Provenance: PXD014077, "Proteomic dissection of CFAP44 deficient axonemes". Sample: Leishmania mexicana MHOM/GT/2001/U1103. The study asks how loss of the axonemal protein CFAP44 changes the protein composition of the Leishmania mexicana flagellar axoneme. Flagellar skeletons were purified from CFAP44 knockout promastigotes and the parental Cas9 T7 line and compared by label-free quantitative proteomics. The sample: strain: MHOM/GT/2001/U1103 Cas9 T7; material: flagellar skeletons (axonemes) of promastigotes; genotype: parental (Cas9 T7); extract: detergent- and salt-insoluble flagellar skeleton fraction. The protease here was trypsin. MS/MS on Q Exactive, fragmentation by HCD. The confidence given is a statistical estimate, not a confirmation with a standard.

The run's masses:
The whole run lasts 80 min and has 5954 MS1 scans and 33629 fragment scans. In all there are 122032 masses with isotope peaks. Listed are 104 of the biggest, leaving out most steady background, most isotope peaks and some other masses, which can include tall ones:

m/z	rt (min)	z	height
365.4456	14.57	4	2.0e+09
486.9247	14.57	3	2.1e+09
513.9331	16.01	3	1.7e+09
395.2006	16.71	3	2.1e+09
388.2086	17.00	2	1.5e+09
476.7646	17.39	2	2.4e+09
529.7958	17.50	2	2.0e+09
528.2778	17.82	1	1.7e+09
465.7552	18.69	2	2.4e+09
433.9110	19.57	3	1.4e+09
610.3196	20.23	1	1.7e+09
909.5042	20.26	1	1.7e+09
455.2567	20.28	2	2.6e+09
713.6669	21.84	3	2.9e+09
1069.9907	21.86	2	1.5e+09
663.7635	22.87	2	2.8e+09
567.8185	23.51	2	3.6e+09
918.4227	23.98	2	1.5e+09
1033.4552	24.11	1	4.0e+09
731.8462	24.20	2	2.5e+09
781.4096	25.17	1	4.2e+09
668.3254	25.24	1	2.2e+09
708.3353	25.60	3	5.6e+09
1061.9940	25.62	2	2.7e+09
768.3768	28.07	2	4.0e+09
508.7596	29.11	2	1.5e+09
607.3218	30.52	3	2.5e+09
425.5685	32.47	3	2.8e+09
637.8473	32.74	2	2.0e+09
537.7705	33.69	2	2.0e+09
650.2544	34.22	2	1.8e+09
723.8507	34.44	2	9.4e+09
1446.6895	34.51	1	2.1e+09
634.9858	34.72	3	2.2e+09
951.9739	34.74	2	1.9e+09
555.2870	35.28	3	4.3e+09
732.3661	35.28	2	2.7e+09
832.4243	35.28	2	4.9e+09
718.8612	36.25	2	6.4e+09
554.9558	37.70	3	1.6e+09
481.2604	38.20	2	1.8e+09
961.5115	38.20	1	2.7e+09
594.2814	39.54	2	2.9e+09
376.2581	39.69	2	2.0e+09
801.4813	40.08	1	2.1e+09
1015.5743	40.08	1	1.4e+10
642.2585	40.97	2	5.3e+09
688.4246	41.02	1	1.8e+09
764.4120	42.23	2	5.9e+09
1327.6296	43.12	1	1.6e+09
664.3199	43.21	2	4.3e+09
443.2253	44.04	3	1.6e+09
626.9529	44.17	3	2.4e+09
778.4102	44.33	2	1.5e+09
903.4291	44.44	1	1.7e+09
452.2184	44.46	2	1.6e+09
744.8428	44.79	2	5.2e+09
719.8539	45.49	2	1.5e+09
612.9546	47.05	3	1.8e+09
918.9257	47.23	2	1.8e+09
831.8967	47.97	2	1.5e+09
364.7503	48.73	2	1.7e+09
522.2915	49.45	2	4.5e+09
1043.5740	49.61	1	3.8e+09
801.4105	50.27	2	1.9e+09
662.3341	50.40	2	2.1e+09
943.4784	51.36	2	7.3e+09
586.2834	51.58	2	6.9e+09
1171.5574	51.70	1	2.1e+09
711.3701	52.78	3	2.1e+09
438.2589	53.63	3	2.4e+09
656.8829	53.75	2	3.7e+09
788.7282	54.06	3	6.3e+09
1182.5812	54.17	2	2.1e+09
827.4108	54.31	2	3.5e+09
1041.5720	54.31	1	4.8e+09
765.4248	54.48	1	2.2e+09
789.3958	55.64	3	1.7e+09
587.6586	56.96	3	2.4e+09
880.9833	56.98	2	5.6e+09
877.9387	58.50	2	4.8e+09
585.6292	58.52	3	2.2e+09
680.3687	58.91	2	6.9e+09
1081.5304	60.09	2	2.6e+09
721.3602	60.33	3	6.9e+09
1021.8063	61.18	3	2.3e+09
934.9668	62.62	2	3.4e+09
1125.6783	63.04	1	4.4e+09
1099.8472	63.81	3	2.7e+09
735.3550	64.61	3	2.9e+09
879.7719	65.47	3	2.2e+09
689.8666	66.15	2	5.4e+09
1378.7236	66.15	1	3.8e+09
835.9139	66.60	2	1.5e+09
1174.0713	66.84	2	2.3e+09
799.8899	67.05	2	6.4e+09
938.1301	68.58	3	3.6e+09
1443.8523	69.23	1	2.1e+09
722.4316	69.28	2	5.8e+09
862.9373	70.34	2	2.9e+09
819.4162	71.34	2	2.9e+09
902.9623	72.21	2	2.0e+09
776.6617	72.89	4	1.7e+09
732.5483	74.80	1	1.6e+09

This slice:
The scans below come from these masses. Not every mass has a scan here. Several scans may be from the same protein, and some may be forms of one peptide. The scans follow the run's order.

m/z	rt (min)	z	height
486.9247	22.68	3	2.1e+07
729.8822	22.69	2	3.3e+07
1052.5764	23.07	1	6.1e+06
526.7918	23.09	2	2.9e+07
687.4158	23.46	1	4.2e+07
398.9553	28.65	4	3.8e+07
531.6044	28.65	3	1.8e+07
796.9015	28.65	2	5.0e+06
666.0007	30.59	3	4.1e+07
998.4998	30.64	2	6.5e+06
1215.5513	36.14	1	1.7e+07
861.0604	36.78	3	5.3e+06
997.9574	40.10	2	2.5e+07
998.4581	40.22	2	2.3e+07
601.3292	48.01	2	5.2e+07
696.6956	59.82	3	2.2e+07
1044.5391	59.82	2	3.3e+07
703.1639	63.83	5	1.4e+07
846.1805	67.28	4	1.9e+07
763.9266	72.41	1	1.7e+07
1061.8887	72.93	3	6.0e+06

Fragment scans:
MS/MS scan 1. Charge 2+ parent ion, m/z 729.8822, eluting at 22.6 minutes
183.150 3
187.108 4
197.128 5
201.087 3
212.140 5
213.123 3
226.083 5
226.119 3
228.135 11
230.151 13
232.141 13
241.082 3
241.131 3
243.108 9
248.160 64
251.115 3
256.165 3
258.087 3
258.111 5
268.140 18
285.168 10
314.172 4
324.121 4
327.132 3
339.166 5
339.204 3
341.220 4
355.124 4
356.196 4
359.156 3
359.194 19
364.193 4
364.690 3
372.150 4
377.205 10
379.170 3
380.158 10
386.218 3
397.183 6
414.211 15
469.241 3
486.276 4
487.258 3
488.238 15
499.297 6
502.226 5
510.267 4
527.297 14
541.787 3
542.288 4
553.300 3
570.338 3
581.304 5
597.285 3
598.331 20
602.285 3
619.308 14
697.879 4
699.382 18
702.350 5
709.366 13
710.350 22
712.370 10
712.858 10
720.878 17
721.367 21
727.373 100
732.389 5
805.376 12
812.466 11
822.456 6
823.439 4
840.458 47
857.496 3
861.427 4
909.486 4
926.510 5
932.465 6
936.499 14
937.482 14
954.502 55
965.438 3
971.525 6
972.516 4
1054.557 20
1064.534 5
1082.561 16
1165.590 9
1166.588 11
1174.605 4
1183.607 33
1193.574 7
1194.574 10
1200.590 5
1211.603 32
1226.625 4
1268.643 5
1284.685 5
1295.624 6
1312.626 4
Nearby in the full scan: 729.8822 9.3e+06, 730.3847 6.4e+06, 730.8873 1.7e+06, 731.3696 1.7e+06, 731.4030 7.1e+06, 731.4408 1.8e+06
Peptide matches:
1. QREIAELNQETK: 0.99
Labelled peaks: 727.373 is b6, 248.160 is y2, 954.502 is b8, 840.458 is b7, 1183.607 is a10, 1211.603 is b10, 710.350 is b6-NH3, 721.367 is prec-NH3^2, 598.331 is b5, 359.194 is y3-H2O, 268.140 is b2-NH3, 699.382 is a6, 720.878 is prec-H2O^2, 1082.561 is b9, 488.238 is y4-NH3, 414.211 is b3, 527.297 is b4, 937.482 is b8-NH3, 936.499 is b8-H2O, 619.308 is y5, 230.151 is y2-H2O, 709.366 is b6-H2O, 812.466 is a7, 228.135 is internal-LN, 285.168 is b2, 377.205 is y3, 1194.574 is b10-NH3, 243.108 is internal-NQ, 1193.574 is b10-H2O, 822.456 is b7-H2O, 1295.624 is b11-NH3, 397.183 is b3-NH3, 499.297 is a4, 932.465 is y8, 1064.534 is b9-H2O, 926.510 is a8, 732.389 is y6, 581.304 is b5-NH3, 258.111 is internal-QE, 372.150 is internal-NQE, 314.172 is internal-EIA, 1312.626 is b11, 364.193 is b6^2, 823.439 is b7-NH3, 510.267 is b4-NH3, 1174.605 is y10, 861.427 is y7, 356.196 is internal-LNQ, 359.156 is internal-QET, 602.285 is y5-NH3, 201.087 is internal-AE, 386.218 is a3, 570.338 is a5, 487.258 is y4-H2O, 541.787 is b9^2, 469.241 is b8-NH3^2

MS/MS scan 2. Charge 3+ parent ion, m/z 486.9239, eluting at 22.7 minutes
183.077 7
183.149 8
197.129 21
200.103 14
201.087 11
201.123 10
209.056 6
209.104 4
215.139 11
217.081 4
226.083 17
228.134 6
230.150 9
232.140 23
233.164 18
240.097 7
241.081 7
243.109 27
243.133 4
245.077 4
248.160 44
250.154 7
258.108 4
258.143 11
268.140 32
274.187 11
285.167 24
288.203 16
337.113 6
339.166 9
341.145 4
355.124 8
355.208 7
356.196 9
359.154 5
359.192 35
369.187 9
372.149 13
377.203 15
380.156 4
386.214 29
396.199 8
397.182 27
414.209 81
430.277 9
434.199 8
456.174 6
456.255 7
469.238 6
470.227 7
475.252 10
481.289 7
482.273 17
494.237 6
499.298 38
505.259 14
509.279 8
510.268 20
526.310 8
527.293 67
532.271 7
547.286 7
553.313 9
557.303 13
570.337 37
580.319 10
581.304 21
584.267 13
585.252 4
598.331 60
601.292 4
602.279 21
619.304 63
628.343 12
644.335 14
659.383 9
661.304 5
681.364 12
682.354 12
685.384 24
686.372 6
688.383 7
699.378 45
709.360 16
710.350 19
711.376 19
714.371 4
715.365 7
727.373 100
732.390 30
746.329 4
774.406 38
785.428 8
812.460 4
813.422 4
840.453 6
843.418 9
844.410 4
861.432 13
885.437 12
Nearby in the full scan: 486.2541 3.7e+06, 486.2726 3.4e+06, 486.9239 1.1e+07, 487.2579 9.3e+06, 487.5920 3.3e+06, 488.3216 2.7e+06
The same neutral mass as scan 1, in a different charge state and at about the same time. Recurring here: scan 1's b5, b6, b7, y2, y3, y5, y6 and y7.
Peptide matches:
1. QREIAELNQETK: 0.99
Labelled peaks: 727.373 is b6, 414.209 is b3, 527.293 is b4, 619.304 is y5, 598.331 is b5, 699.378 is a6, 248.160 is y2, 499.298 is a4, 570.337 is a5, 359.192 is y3-H2O, 268.140 is b2-NH3, 732.390 is y6, 386.214 is a3, 243.109 is internal-NQ, 397.182 is b3-NH3, 285.167 is b2, 602.279 is y5-NH3, 581.304 is b5-NH3, 510.268 is b4-NH3, 710.350 is b6-NH3, 709.360 is b6-H2O, 377.203 is y3, 505.259 is y4, 861.432 is y7, 372.149 is internal-NQE, 215.139 is internal-EI-CO, 201.087 is internal-AE, 580.319 is b5-H2O, 356.196 is internal-LNQ, 843.418 is y7-H2O, 230.150 is y2-H2O, 509.279 is b4-H2O, 396.199 is b3-H2O, 183.077 is internal-AE-H2O, 240.097 is internal-QE-H2O, 715.365 is y6-NH3, 469.238 is b8-NH3^2, 840.453 is b7, 228.134 is internal-LN, 359.154 is internal-QET, 243.133 is internal-EI, 714.371 is y6-H2O, 844.410 is y7-NH3, 812.460 is a7, 258.108 is internal-QE, 601.292 is y5-H2O, 341.145 is internal-QET-H2O

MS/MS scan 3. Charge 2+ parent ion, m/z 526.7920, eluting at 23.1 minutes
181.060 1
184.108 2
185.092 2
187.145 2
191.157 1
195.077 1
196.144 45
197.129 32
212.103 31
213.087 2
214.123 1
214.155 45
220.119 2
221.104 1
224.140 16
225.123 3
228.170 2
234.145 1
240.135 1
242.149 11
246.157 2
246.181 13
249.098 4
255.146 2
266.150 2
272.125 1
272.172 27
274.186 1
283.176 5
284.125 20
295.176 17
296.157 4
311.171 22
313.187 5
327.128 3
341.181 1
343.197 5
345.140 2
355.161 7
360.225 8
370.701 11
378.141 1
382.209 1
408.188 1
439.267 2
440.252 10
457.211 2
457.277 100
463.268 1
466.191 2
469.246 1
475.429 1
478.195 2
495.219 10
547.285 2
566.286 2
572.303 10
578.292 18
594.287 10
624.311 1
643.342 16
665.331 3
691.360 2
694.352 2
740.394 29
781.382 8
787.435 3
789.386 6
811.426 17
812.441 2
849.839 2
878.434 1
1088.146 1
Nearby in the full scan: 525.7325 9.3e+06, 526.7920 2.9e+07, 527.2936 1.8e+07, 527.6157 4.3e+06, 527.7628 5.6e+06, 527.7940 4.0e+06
Peptide matches:
1. QIAPADPNVK: 0.99
Labelled peaks: 457.277 is y4, 214.155 is a2, 212.103 is internal-PN, 740.394 is y7, 311.171 is internal-PNV, 284.125 is internal-PAD, 578.292 is b6-H2O, 811.426 is y8, 295.176 is b3-H2O, 643.342 is y6, 224.140 is b2-H2O, 246.181 is y2, 370.701 is y7^2, 242.149 is b2, 495.219 is internal-PADPN, 440.252 is y4-NH3, 572.303 is y5, 594.287 is internal-PADPNV, 360.225 is y3, 355.161 is internal-APAD, 789.386 is b8-H2O, 313.187 is b3, 343.197 is y3-NH3, 296.157 is b3-NH3, 327.128 is internal-DPN, 225.123 is b2-NH3, 213.087 is internal-DP, 439.267 is y4-H2O, 228.170 is y2-H2O, 184.108 is internal-PN-CO, 185.092 is internal-DP-CO, 240.135 is internal-APA, 463.268 is b5-H2O

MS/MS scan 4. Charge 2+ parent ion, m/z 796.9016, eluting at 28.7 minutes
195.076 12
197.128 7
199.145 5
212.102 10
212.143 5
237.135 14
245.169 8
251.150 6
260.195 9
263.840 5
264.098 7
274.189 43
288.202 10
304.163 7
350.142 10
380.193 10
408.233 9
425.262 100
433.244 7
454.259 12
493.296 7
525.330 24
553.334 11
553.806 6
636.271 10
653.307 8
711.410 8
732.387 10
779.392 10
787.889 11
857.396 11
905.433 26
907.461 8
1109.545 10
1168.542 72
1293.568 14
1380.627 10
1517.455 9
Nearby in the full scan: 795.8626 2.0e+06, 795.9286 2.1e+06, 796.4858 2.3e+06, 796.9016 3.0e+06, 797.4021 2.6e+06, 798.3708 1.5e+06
Peptide matches:
1. EIHSLRGEMDHLR: 0.90
Labelled peaks: 425.262 is y3, 1168.542 is b10, 787.889 is prec-H2O^2, 857.396 is y7, 1109.545 is y9-NH3, 732.387 is y12^2, 380.193 is b3, 288.202 is y2, 408.233 is y3-NH3, 653.307 is b11^2, 251.150 is internal-IH

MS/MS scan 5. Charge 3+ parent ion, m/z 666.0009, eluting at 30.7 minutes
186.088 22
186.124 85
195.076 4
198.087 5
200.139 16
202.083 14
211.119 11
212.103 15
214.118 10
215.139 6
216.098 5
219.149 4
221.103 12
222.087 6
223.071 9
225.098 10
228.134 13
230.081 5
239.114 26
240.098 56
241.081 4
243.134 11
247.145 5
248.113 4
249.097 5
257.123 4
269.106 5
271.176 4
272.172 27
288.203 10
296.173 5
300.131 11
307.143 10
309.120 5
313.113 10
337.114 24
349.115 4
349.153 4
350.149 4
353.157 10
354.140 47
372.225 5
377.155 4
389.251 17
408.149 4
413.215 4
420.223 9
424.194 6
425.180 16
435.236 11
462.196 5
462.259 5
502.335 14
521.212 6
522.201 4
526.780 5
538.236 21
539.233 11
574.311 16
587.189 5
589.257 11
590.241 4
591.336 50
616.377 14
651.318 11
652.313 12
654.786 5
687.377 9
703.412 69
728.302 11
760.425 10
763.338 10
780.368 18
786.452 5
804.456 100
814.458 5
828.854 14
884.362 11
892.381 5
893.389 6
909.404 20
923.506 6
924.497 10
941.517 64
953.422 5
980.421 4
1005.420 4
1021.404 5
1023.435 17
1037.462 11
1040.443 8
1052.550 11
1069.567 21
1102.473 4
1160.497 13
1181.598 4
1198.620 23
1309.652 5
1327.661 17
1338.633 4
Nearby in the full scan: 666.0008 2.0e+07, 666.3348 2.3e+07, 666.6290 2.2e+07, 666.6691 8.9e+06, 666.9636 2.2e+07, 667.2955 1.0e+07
Peptide matches:
1. QQNANLEEQHTSNLTLR: 0.99
Labelled peaks: 804.456 is y7, 186.124 is y3-H2O^2, 703.412 is y6, 941.517 is y8, 240.098 is b2-NH3, 354.140 is b3-NH3, 239.114 is b2-H2O, 1198.620 is y10, 186.088 is internal-NA, 1069.567 is y9, 538.236 is b5-H2O, 909.404 is b8-H2O, 780.368 is b7-H2O, 389.251 is y3, 1327.661 is y11, 425.180 is b4-NH3, 200.139 is internal-NL-CO, 616.377 is y5, 502.335 is y4, 202.083 is internal-SN, 228.134 is internal-NL, 651.318 is b6-H2O, 1052.550 is y9-NH3, 1037.462 is b9-H2O, 300.131 is internal-NAN, 243.134 is internal-LE, 353.157 is b3-H2O, 288.203 is y2, 924.497 is y8-NH3, 923.506 is y8-H2O, 215.139 is internal-LT, 424.194 is b4-H2O, 1309.652 is y11-H2O, 372.225 is y3-NH3, 526.780 is y9-NH3^2, 786.452 is y7-H2O, 462.259 is y8-H2O^2, 257.123 is b2, 1181.598 is y10-NH3, 413.215 is internal-NANL, 271.176 is y2-NH3

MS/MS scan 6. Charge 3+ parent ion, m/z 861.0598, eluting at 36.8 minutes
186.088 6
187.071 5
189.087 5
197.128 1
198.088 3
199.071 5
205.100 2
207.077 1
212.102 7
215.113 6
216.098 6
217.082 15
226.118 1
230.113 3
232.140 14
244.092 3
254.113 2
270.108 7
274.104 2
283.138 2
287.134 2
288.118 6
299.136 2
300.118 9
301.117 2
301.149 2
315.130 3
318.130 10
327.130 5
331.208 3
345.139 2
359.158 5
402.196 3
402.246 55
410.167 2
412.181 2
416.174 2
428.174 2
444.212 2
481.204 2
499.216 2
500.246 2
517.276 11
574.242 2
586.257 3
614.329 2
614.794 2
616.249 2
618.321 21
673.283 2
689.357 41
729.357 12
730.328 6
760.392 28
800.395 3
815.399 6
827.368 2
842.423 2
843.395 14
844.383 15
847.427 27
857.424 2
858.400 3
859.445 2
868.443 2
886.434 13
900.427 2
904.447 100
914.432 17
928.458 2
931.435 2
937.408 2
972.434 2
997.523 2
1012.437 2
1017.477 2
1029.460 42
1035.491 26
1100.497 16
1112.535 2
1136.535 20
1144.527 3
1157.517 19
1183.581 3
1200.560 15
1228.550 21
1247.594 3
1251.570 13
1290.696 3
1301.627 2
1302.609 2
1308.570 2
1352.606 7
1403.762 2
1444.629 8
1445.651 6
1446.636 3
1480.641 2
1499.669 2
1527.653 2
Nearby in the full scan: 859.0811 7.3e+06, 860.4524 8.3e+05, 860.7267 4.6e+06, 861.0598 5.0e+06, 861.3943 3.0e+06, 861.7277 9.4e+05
Peptide matches:
1. ANDERSGLADAGATDTMGSAATDAVGR at M+1: 0.99
Labelled peaks: 904.447 is y10, 402.246 is y4, 1029.460 is b10, 689.357 is y7, 760.392 is y8, 847.427 is y9, 1035.491 is y11, 618.321 is y6, 1228.550 is b13, 1136.535 is y12, 1157.517 is b12, 914.432 is b9, 1100.497 is b11, 1200.560 is a13, 217.082 is internal-TD, 843.395 is b8, 232.140 is y2, 886.434 is y10-H2O, 1251.570 is y13, 517.276 is y5, 318.130 is internal-TDT, 300.118 is internal-TDT-H2O, 1444.629 is b15, 212.102 is internal-GAT-H2O, 1352.606 is y14, 270.108 is internal-ATD-H2O, 815.399 is a8, 288.118 is internal-ATD, 186.088 is b2, 216.098 is internal-GSA, 215.113 is y2-NH3, 187.071 is internal-AD, 199.071 is internal-TD-H2O, 189.087 is internal-TD-CO, 359.158 is internal-AATD, 331.208 is y3, 315.130 is internal-ADAG, 586.257 is b5, 230.113 is internal-GAT, 244.092 is internal-DAG, 198.088 is internal-GSA-H2O, 345.139 is internal-GATD, 1017.477 is y11-H2O, 1012.437 is b10-NH3, 301.117 is b3, 444.212 is y10-NH3^2, 673.283 is b6, 1527.653 is b16-H2O, 500.246 is y5-NH3, 937.408 is b20-H2O^2, 301.149 is y6-NH3^2, 287.134 is internal-GSAA

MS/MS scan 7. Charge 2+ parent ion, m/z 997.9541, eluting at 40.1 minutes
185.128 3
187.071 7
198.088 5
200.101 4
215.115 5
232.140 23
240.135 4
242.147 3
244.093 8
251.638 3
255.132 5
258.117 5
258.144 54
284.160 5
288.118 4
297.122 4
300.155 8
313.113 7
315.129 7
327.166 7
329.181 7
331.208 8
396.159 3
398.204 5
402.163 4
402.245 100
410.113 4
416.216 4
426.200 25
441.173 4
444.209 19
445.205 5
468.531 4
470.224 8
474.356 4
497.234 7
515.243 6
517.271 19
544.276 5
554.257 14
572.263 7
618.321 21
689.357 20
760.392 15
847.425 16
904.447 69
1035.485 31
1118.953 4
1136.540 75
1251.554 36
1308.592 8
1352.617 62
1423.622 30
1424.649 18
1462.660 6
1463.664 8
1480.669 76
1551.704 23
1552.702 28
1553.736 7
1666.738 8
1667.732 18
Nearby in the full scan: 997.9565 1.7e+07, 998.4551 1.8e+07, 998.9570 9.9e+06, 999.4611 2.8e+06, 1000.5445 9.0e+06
Peptide matches:
1. SGLADAGATDTMGSAATDAVGR: 0.99
Labelled peaks: 402.245 is y4, 1480.669 is y16, 1136.540 is y12, 904.447 is y10, 1352.617 is y14, 258.144 is b3, 1251.554 is y13, 1035.485 is y11, 1552.702 is y17 iso1, 426.200 is b5-H2O, 232.140 is y2, 1551.704 is y17, 618.321 is y6, 689.357 is y7, 517.271 is y5, 444.209 is b5, 847.425 is y9, 760.392 is y8, 554.257 is b7-H2O, 1666.738 is y18, 300.155 is internal-LAD, 1463.664 is y16-H2O iso1, 331.208 is y3, 244.093 is internal-DAG, 329.181 is b4, 572.263 is b7, 497.234 is b6-H2O, 315.129 is internal-ADAG, 187.071 is internal-AD, 1462.660 is y16-H2O, 515.243 is b6, 544.276 is a7, 215.115 is y2-NH3, 416.216 is a5, 200.101 is internal-AGA, 240.135 is b3-H2O, 288.118 is internal-ATD, 185.128 is internal-LA

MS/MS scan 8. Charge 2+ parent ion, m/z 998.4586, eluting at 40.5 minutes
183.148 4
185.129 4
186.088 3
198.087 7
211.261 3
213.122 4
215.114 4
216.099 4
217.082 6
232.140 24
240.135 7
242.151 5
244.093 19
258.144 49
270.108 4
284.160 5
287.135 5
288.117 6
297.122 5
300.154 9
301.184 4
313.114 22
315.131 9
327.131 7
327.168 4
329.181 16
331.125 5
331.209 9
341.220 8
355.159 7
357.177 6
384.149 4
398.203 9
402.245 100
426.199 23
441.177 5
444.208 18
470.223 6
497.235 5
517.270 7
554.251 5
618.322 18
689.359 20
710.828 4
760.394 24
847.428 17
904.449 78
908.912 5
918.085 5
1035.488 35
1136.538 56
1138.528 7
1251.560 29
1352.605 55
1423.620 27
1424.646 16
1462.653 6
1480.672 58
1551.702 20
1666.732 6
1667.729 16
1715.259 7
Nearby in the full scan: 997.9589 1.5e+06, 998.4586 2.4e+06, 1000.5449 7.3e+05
Peptide matches:
1. SGLADAGATDTMGSAATDAVGR at M+1: 0.99
Labelled peaks: 402.245 is y4, 904.449 is y10, 1480.672 is y16, 1136.538 is y12, 1352.605 is y14, 258.144 is b3, 1035.488 is y11, 1251.560 is y13, 760.394 is y8, 232.140 is y2, 426.199 is b5-H2O, 1551.702 is y17, 689.359 is y7, 244.093 is internal-DAG, 444.208 is b5, 618.322 is y6, 847.428 is y9, 1667.729 is y18 iso1, 329.181 is b4, 300.154 is internal-LAD, 331.209 is y3, 315.131 is internal-ADAG, 517.270 is y5, 198.087 is internal-GSA-H2O, 240.135 is b3-H2O, 1462.653 is y16-H2O, 357.177 is internal-GLAD, 1666.732 is y18, 288.117 is internal-ATD, 217.082 is internal-TD, 554.251 is b7-H2O, 242.151 is internal-GLA, 497.235 is b6-H2O, 287.135 is internal-GSAA, 270.108 is internal-ATD-H2O, 215.114 is y2-NH3, 216.099 is internal-GSA, 185.129 is internal-LA, 301.184 is a4

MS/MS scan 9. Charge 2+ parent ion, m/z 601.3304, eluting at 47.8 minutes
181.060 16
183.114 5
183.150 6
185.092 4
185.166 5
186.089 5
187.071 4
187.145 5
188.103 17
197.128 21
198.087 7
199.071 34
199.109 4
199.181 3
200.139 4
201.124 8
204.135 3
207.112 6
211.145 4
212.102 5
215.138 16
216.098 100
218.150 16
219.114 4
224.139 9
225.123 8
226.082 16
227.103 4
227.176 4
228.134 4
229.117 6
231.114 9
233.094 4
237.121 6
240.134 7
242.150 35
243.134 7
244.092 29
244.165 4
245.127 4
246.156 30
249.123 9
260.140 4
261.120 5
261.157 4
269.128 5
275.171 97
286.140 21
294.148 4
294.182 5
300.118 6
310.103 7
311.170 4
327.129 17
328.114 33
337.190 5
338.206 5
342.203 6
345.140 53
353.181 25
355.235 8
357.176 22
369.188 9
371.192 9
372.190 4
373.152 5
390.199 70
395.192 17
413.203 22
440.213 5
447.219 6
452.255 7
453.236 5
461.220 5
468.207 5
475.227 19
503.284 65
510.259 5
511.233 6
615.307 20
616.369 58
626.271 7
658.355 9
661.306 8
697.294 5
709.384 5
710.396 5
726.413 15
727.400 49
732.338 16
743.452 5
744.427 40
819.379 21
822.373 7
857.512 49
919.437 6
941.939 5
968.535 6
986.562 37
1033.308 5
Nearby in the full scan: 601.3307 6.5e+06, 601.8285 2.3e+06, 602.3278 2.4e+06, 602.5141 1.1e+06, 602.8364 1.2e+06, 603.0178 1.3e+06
Peptide matches:
1. TNELQLLDGAK: 0.90
Labelled peaks: 216.098 is b2, 275.171 is y3, 390.199 is y4, 503.284 is y5, 616.369 is y6, 345.140 is b3, 857.512 is y8, 727.400 is y7-NH3, 744.427 is y7, 986.562 is y9, 242.150 is internal-LQ, 199.071 is b2-NH3, 328.114 is b3-NH3, 244.092 is internal-NE, 353.181 is internal-ELQ-H2O, 357.176 is internal-NEL, 286.140 is internal-LDG, 188.103 is a2, 327.129 is b3-H2O, 218.150 is y2, 215.138 is internal-EL-CO, 226.082 is internal-NE-H2O, 726.413 is y7-H2O, 371.192 is internal-ELQ, 225.123 is internal-EL-H2O, 355.235 is internal-LQL, 201.124 is y2-NH3, 243.134 is internal-EL, 198.087 is b2-H2O, 968.535 is y9-H2O, 342.203 is internal-LLD, 229.117 is internal-LD, 440.213 is b4-H2O, 200.139 is y2-H2O, 372.190 is y4-H2O, 227.176 is internal-LL, 199.181 is internal-LL-CO

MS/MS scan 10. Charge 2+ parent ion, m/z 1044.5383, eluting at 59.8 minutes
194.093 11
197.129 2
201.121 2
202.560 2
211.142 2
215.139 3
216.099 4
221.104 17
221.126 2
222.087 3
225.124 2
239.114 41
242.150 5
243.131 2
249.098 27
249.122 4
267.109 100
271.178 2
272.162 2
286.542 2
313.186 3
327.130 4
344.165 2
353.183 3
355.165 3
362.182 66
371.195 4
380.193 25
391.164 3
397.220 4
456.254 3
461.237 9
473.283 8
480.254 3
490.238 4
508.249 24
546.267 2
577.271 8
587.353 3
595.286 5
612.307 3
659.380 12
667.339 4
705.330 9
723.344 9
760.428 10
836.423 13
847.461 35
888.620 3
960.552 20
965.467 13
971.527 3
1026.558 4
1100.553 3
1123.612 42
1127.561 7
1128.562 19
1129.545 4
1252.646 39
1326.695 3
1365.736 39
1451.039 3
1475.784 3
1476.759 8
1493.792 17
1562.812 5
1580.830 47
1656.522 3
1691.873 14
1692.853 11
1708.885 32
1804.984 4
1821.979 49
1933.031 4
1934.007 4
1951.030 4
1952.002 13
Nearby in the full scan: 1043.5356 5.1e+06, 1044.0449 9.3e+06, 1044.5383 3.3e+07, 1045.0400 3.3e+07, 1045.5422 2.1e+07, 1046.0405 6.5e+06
Peptide matches:
1. HELQSQLEYLSTSVNALR: 0.99
Labelled peaks: 267.109 is b2, 362.182 is b3-H2O, 1821.979 is y16, 1580.830 is y14, 1123.612 is y10, 239.114 is a2, 1365.736 is y12, 1252.646 is y11, 847.461 is y8, 1708.885 is y15, 249.098 is b2-H2O, 380.193 is b3, 508.249 is b4, 960.552 is y9, 1493.792 is y13, 1691.873 is y15-NH3, 836.423 is b7, 965.467 is b8, 659.380 is y6, 760.428 is y7, 723.344 is b6, 705.330 is b6-H2O, 577.271 is b5-H2O, 473.283 is y4, 1476.759 is y13-NH3, 595.286 is b5, 242.150 is internal-LQ, 1562.812 is y14-H2O, 1951.030 is y17, 490.238 is b4-H2O, 1934.007 is y17-NH3, 371.195 is internal-ELQ, 1933.031 is y17-H2O, 216.099 is internal-QS, 480.254 is a4, 1475.784 is y13-H2O, 612.307 is b10-H2O^2, 353.183 is internal-ELQ-H2O, 456.254 is y4-NH3, 271.178 is y2-NH3, 201.121 is internal-LS

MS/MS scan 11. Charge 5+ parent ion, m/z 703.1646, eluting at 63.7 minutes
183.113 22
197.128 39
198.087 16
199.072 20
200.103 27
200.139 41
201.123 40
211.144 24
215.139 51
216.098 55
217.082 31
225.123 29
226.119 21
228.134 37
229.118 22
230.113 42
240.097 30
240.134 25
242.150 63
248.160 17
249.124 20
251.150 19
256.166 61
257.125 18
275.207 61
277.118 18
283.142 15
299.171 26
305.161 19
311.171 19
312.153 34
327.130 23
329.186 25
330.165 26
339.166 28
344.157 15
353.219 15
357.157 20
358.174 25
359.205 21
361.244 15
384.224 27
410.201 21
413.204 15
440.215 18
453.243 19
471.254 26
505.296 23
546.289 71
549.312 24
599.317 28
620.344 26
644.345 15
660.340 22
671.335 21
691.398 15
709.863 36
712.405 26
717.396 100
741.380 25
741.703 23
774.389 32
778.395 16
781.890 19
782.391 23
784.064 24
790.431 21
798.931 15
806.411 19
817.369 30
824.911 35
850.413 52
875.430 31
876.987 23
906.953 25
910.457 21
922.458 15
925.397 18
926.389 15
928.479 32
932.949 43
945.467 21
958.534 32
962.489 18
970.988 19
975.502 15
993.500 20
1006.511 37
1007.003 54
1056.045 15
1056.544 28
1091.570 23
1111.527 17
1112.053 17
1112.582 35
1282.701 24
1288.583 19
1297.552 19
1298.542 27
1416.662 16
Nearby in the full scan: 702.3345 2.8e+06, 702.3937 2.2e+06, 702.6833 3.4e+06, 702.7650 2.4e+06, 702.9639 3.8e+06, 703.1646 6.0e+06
Peptide matches:
1. AALQSQLTDLTQQVAQLHQDIDERDSVTEKK at M+3: 0.90
Labelled peaks: 546.289 is y9^2, 275.207 is y2, 256.166 is b3, 850.413 is y14^2, 1006.511 is y17^2, 312.153 is internal-LTD-H2O, 928.479 is b9, 1056.544 is y18^2 iso1, 599.317 is b6, 384.224 is b4, 330.165 is internal-LTD, 471.254 is b5, 299.171 is internal-QVA, 712.405 is b7, 358.174 is internal-TQQ, 906.953 is y15^2, 505.296 is y4, 1091.570 is y9, 782.391 is y13^2 iso1, 660.340 is y11^2, 671.335 is y17^3, 910.457 is b9-H2O, 781.890 is y13^2, 806.411 is y7, 453.243 is b5-H2O, 970.988 is y16^2, 962.489 is y16-NH3^2, 344.157 is internal-QSQ, 1056.045 is y18^2, 691.398 is y6

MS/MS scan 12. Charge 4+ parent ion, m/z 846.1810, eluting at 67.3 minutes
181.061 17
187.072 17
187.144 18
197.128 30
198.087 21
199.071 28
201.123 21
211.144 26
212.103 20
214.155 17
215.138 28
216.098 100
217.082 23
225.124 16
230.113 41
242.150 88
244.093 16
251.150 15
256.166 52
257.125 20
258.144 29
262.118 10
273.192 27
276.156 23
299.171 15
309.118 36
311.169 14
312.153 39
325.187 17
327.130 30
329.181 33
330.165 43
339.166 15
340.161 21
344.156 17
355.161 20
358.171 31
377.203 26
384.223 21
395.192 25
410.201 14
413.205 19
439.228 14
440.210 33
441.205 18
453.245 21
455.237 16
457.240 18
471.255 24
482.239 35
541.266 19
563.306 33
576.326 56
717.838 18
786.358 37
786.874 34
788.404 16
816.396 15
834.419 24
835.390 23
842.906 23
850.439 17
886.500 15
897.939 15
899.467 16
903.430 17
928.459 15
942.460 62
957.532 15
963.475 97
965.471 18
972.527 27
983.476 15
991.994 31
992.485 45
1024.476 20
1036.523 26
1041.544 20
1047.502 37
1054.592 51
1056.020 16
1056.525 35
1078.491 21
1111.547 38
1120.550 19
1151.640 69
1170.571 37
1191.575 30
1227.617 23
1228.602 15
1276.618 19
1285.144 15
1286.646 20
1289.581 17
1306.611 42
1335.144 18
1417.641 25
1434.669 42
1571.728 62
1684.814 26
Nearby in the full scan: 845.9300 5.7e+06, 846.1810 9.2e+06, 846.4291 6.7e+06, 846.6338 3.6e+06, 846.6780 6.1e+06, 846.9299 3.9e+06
Peptide matches:
1. AALQSQLTDLTQQVAQLHQDIDERDSVTEK at M+1: 0.99
Labelled peaks: 963.475 is y8, 1571.728 is y13, 942.460 is y16^2, 256.166 is b3, 330.165 is internal-LTD, 1434.669 is y12, 1306.611 is y11, 312.153 is internal-LTD-H2O, 1111.547 is y19-NH3^2, 1047.502 is y18-NH3^2, 1170.571 is y20^2, 786.358 is y13^2, 482.239 is y8^2, 1056.525 is y18^2 iso1, 329.181 is internal-LQS, 563.306 is y5, 991.994 is y17^2, 358.171 is internal-TQQ, 1191.575 is y10, 258.144 is y2-H2O, 1684.814 is y14, 377.203 is y3, 1417.641 is y12-NH3, 471.255 is b5, 834.419 is y7, 842.906 is y14^2, 276.156 is y2, 340.161 is internal-TQQ-H2O, 453.245 is b5-H2O, 1078.491 is y9, 384.223 is b4, 1041.544 is b10, 717.838 is y12^2, 1335.144 is y23^2, 457.240 is internal-LQSQ, 344.156 is internal-QSQ, 1289.581 is y11-NH3, 1056.020 is y18^2, 983.476 is y17-NH3^2, 299.171 is internal-QVA, 928.459 is b9, 897.939 is y15-H2O^2, 311.169 is internal-LQS-H2O

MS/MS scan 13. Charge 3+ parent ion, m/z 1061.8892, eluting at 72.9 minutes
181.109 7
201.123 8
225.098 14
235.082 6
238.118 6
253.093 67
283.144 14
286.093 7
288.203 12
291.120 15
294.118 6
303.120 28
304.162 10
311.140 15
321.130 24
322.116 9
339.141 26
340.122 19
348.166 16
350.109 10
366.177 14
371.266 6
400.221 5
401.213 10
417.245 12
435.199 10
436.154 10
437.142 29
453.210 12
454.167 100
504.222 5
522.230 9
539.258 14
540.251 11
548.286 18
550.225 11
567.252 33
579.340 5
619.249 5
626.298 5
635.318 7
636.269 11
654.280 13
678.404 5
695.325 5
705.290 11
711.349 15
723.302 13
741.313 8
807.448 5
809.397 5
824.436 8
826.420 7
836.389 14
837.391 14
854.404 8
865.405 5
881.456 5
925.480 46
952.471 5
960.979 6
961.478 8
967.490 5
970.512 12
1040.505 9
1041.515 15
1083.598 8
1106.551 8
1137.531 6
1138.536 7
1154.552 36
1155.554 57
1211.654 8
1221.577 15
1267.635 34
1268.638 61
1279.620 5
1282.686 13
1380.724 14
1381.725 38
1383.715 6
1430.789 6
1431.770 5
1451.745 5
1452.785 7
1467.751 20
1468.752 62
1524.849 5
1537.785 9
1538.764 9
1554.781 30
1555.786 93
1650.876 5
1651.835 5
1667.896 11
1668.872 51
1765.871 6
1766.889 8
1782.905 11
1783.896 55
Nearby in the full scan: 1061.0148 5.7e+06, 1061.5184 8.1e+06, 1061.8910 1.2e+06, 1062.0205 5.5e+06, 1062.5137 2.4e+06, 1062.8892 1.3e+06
Peptide matches:
1. DIGELAHELQDPASLAAAVAQLYEVHVAPR: 0.90
Labelled peaks: 1221.577 is b11, 1282.686 is y11, 970.512 is y8, 1106.551 is b10, 201.123 is a2, 1083.598 is y9, 1211.654 is y10, 1452.785 is y13, 865.405 is b8, 579.340 is y5, 807.448 is y7, 678.404 is y6

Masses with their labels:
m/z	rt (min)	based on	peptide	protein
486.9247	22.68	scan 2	QREIAELNQETK	Uncharacterized protein (E9AZC3)
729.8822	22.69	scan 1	QREIAELNQETK	Uncharacterized protein (E9AZC3)
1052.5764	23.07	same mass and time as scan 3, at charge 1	QIAPADPNVK	Uncharacterized protein (E9AZC3)
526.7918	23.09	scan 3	QIAPADPNVK	Uncharacterized protein (E9AZC3)
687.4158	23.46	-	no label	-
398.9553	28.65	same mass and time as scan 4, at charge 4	EIHSLRGEMDHLR	Uncharacterized protein (E9AZC3)
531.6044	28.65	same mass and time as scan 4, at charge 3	EIHSLRGEMDHLR	Uncharacterized protein (E9AZC3)
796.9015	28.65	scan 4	EIHSLRGEMDHLR	Uncharacterized protein (E9AZC3)
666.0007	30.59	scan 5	QQNANLEEQHTSNLTLR	Uncharacterized protein (E9AZC3)
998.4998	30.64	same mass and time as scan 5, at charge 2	QQNANLEEQHTSNLTLR	Uncharacterized protein (E9AZC3)
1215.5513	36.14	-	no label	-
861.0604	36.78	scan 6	ANDERSGLADAGATDTMGSAATDAVGR at M+1	Uncharacterized protein (E9AZC3)
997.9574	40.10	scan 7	SGLADAGATDTMGSAATDAVGR	Uncharacterized protein (E9AZC3)
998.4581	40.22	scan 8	SGLADAGATDTMGSAATDAVGR at M+1	Uncharacterized protein (E9AZC3)
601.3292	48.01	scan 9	TNELQLLDGAK	Uncharacterized protein (E9AZC3)
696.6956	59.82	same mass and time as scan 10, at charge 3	HELQSQLEYLSTSVNALR	Uncharacterized protein (E9AZC3)
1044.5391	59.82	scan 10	HELQSQLEYLSTSVNALR	Uncharacterized protein (E9AZC3)
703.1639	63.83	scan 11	AALQSQLTDLTQQVAQLHQDIDERDSVTEKK at M+3	Uncharacterized protein (E9AZC3)
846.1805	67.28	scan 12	AALQSQLTDLTQQVAQLHQDIDERDSVTEK at M+1	Uncharacterized protein (E9AZC3)
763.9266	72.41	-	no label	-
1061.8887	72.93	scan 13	DIGELAHELQDPASLAAAVAQLYEVHVAPR	Uncharacterized protein (E9AZC3)

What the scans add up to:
- Scans 1, 2, 3, 4, 5, 6, 7, 8, 9, 10, 11, 12 and 13: 11 peptides of Uncharacterized protein (LMXM_27_2170, E9AZC3). These scans cover residues 1198-1239, 1275-1303, 1340-1369, 1373-1400, 1427-1439 and 1478-1504 of its 1605 residues.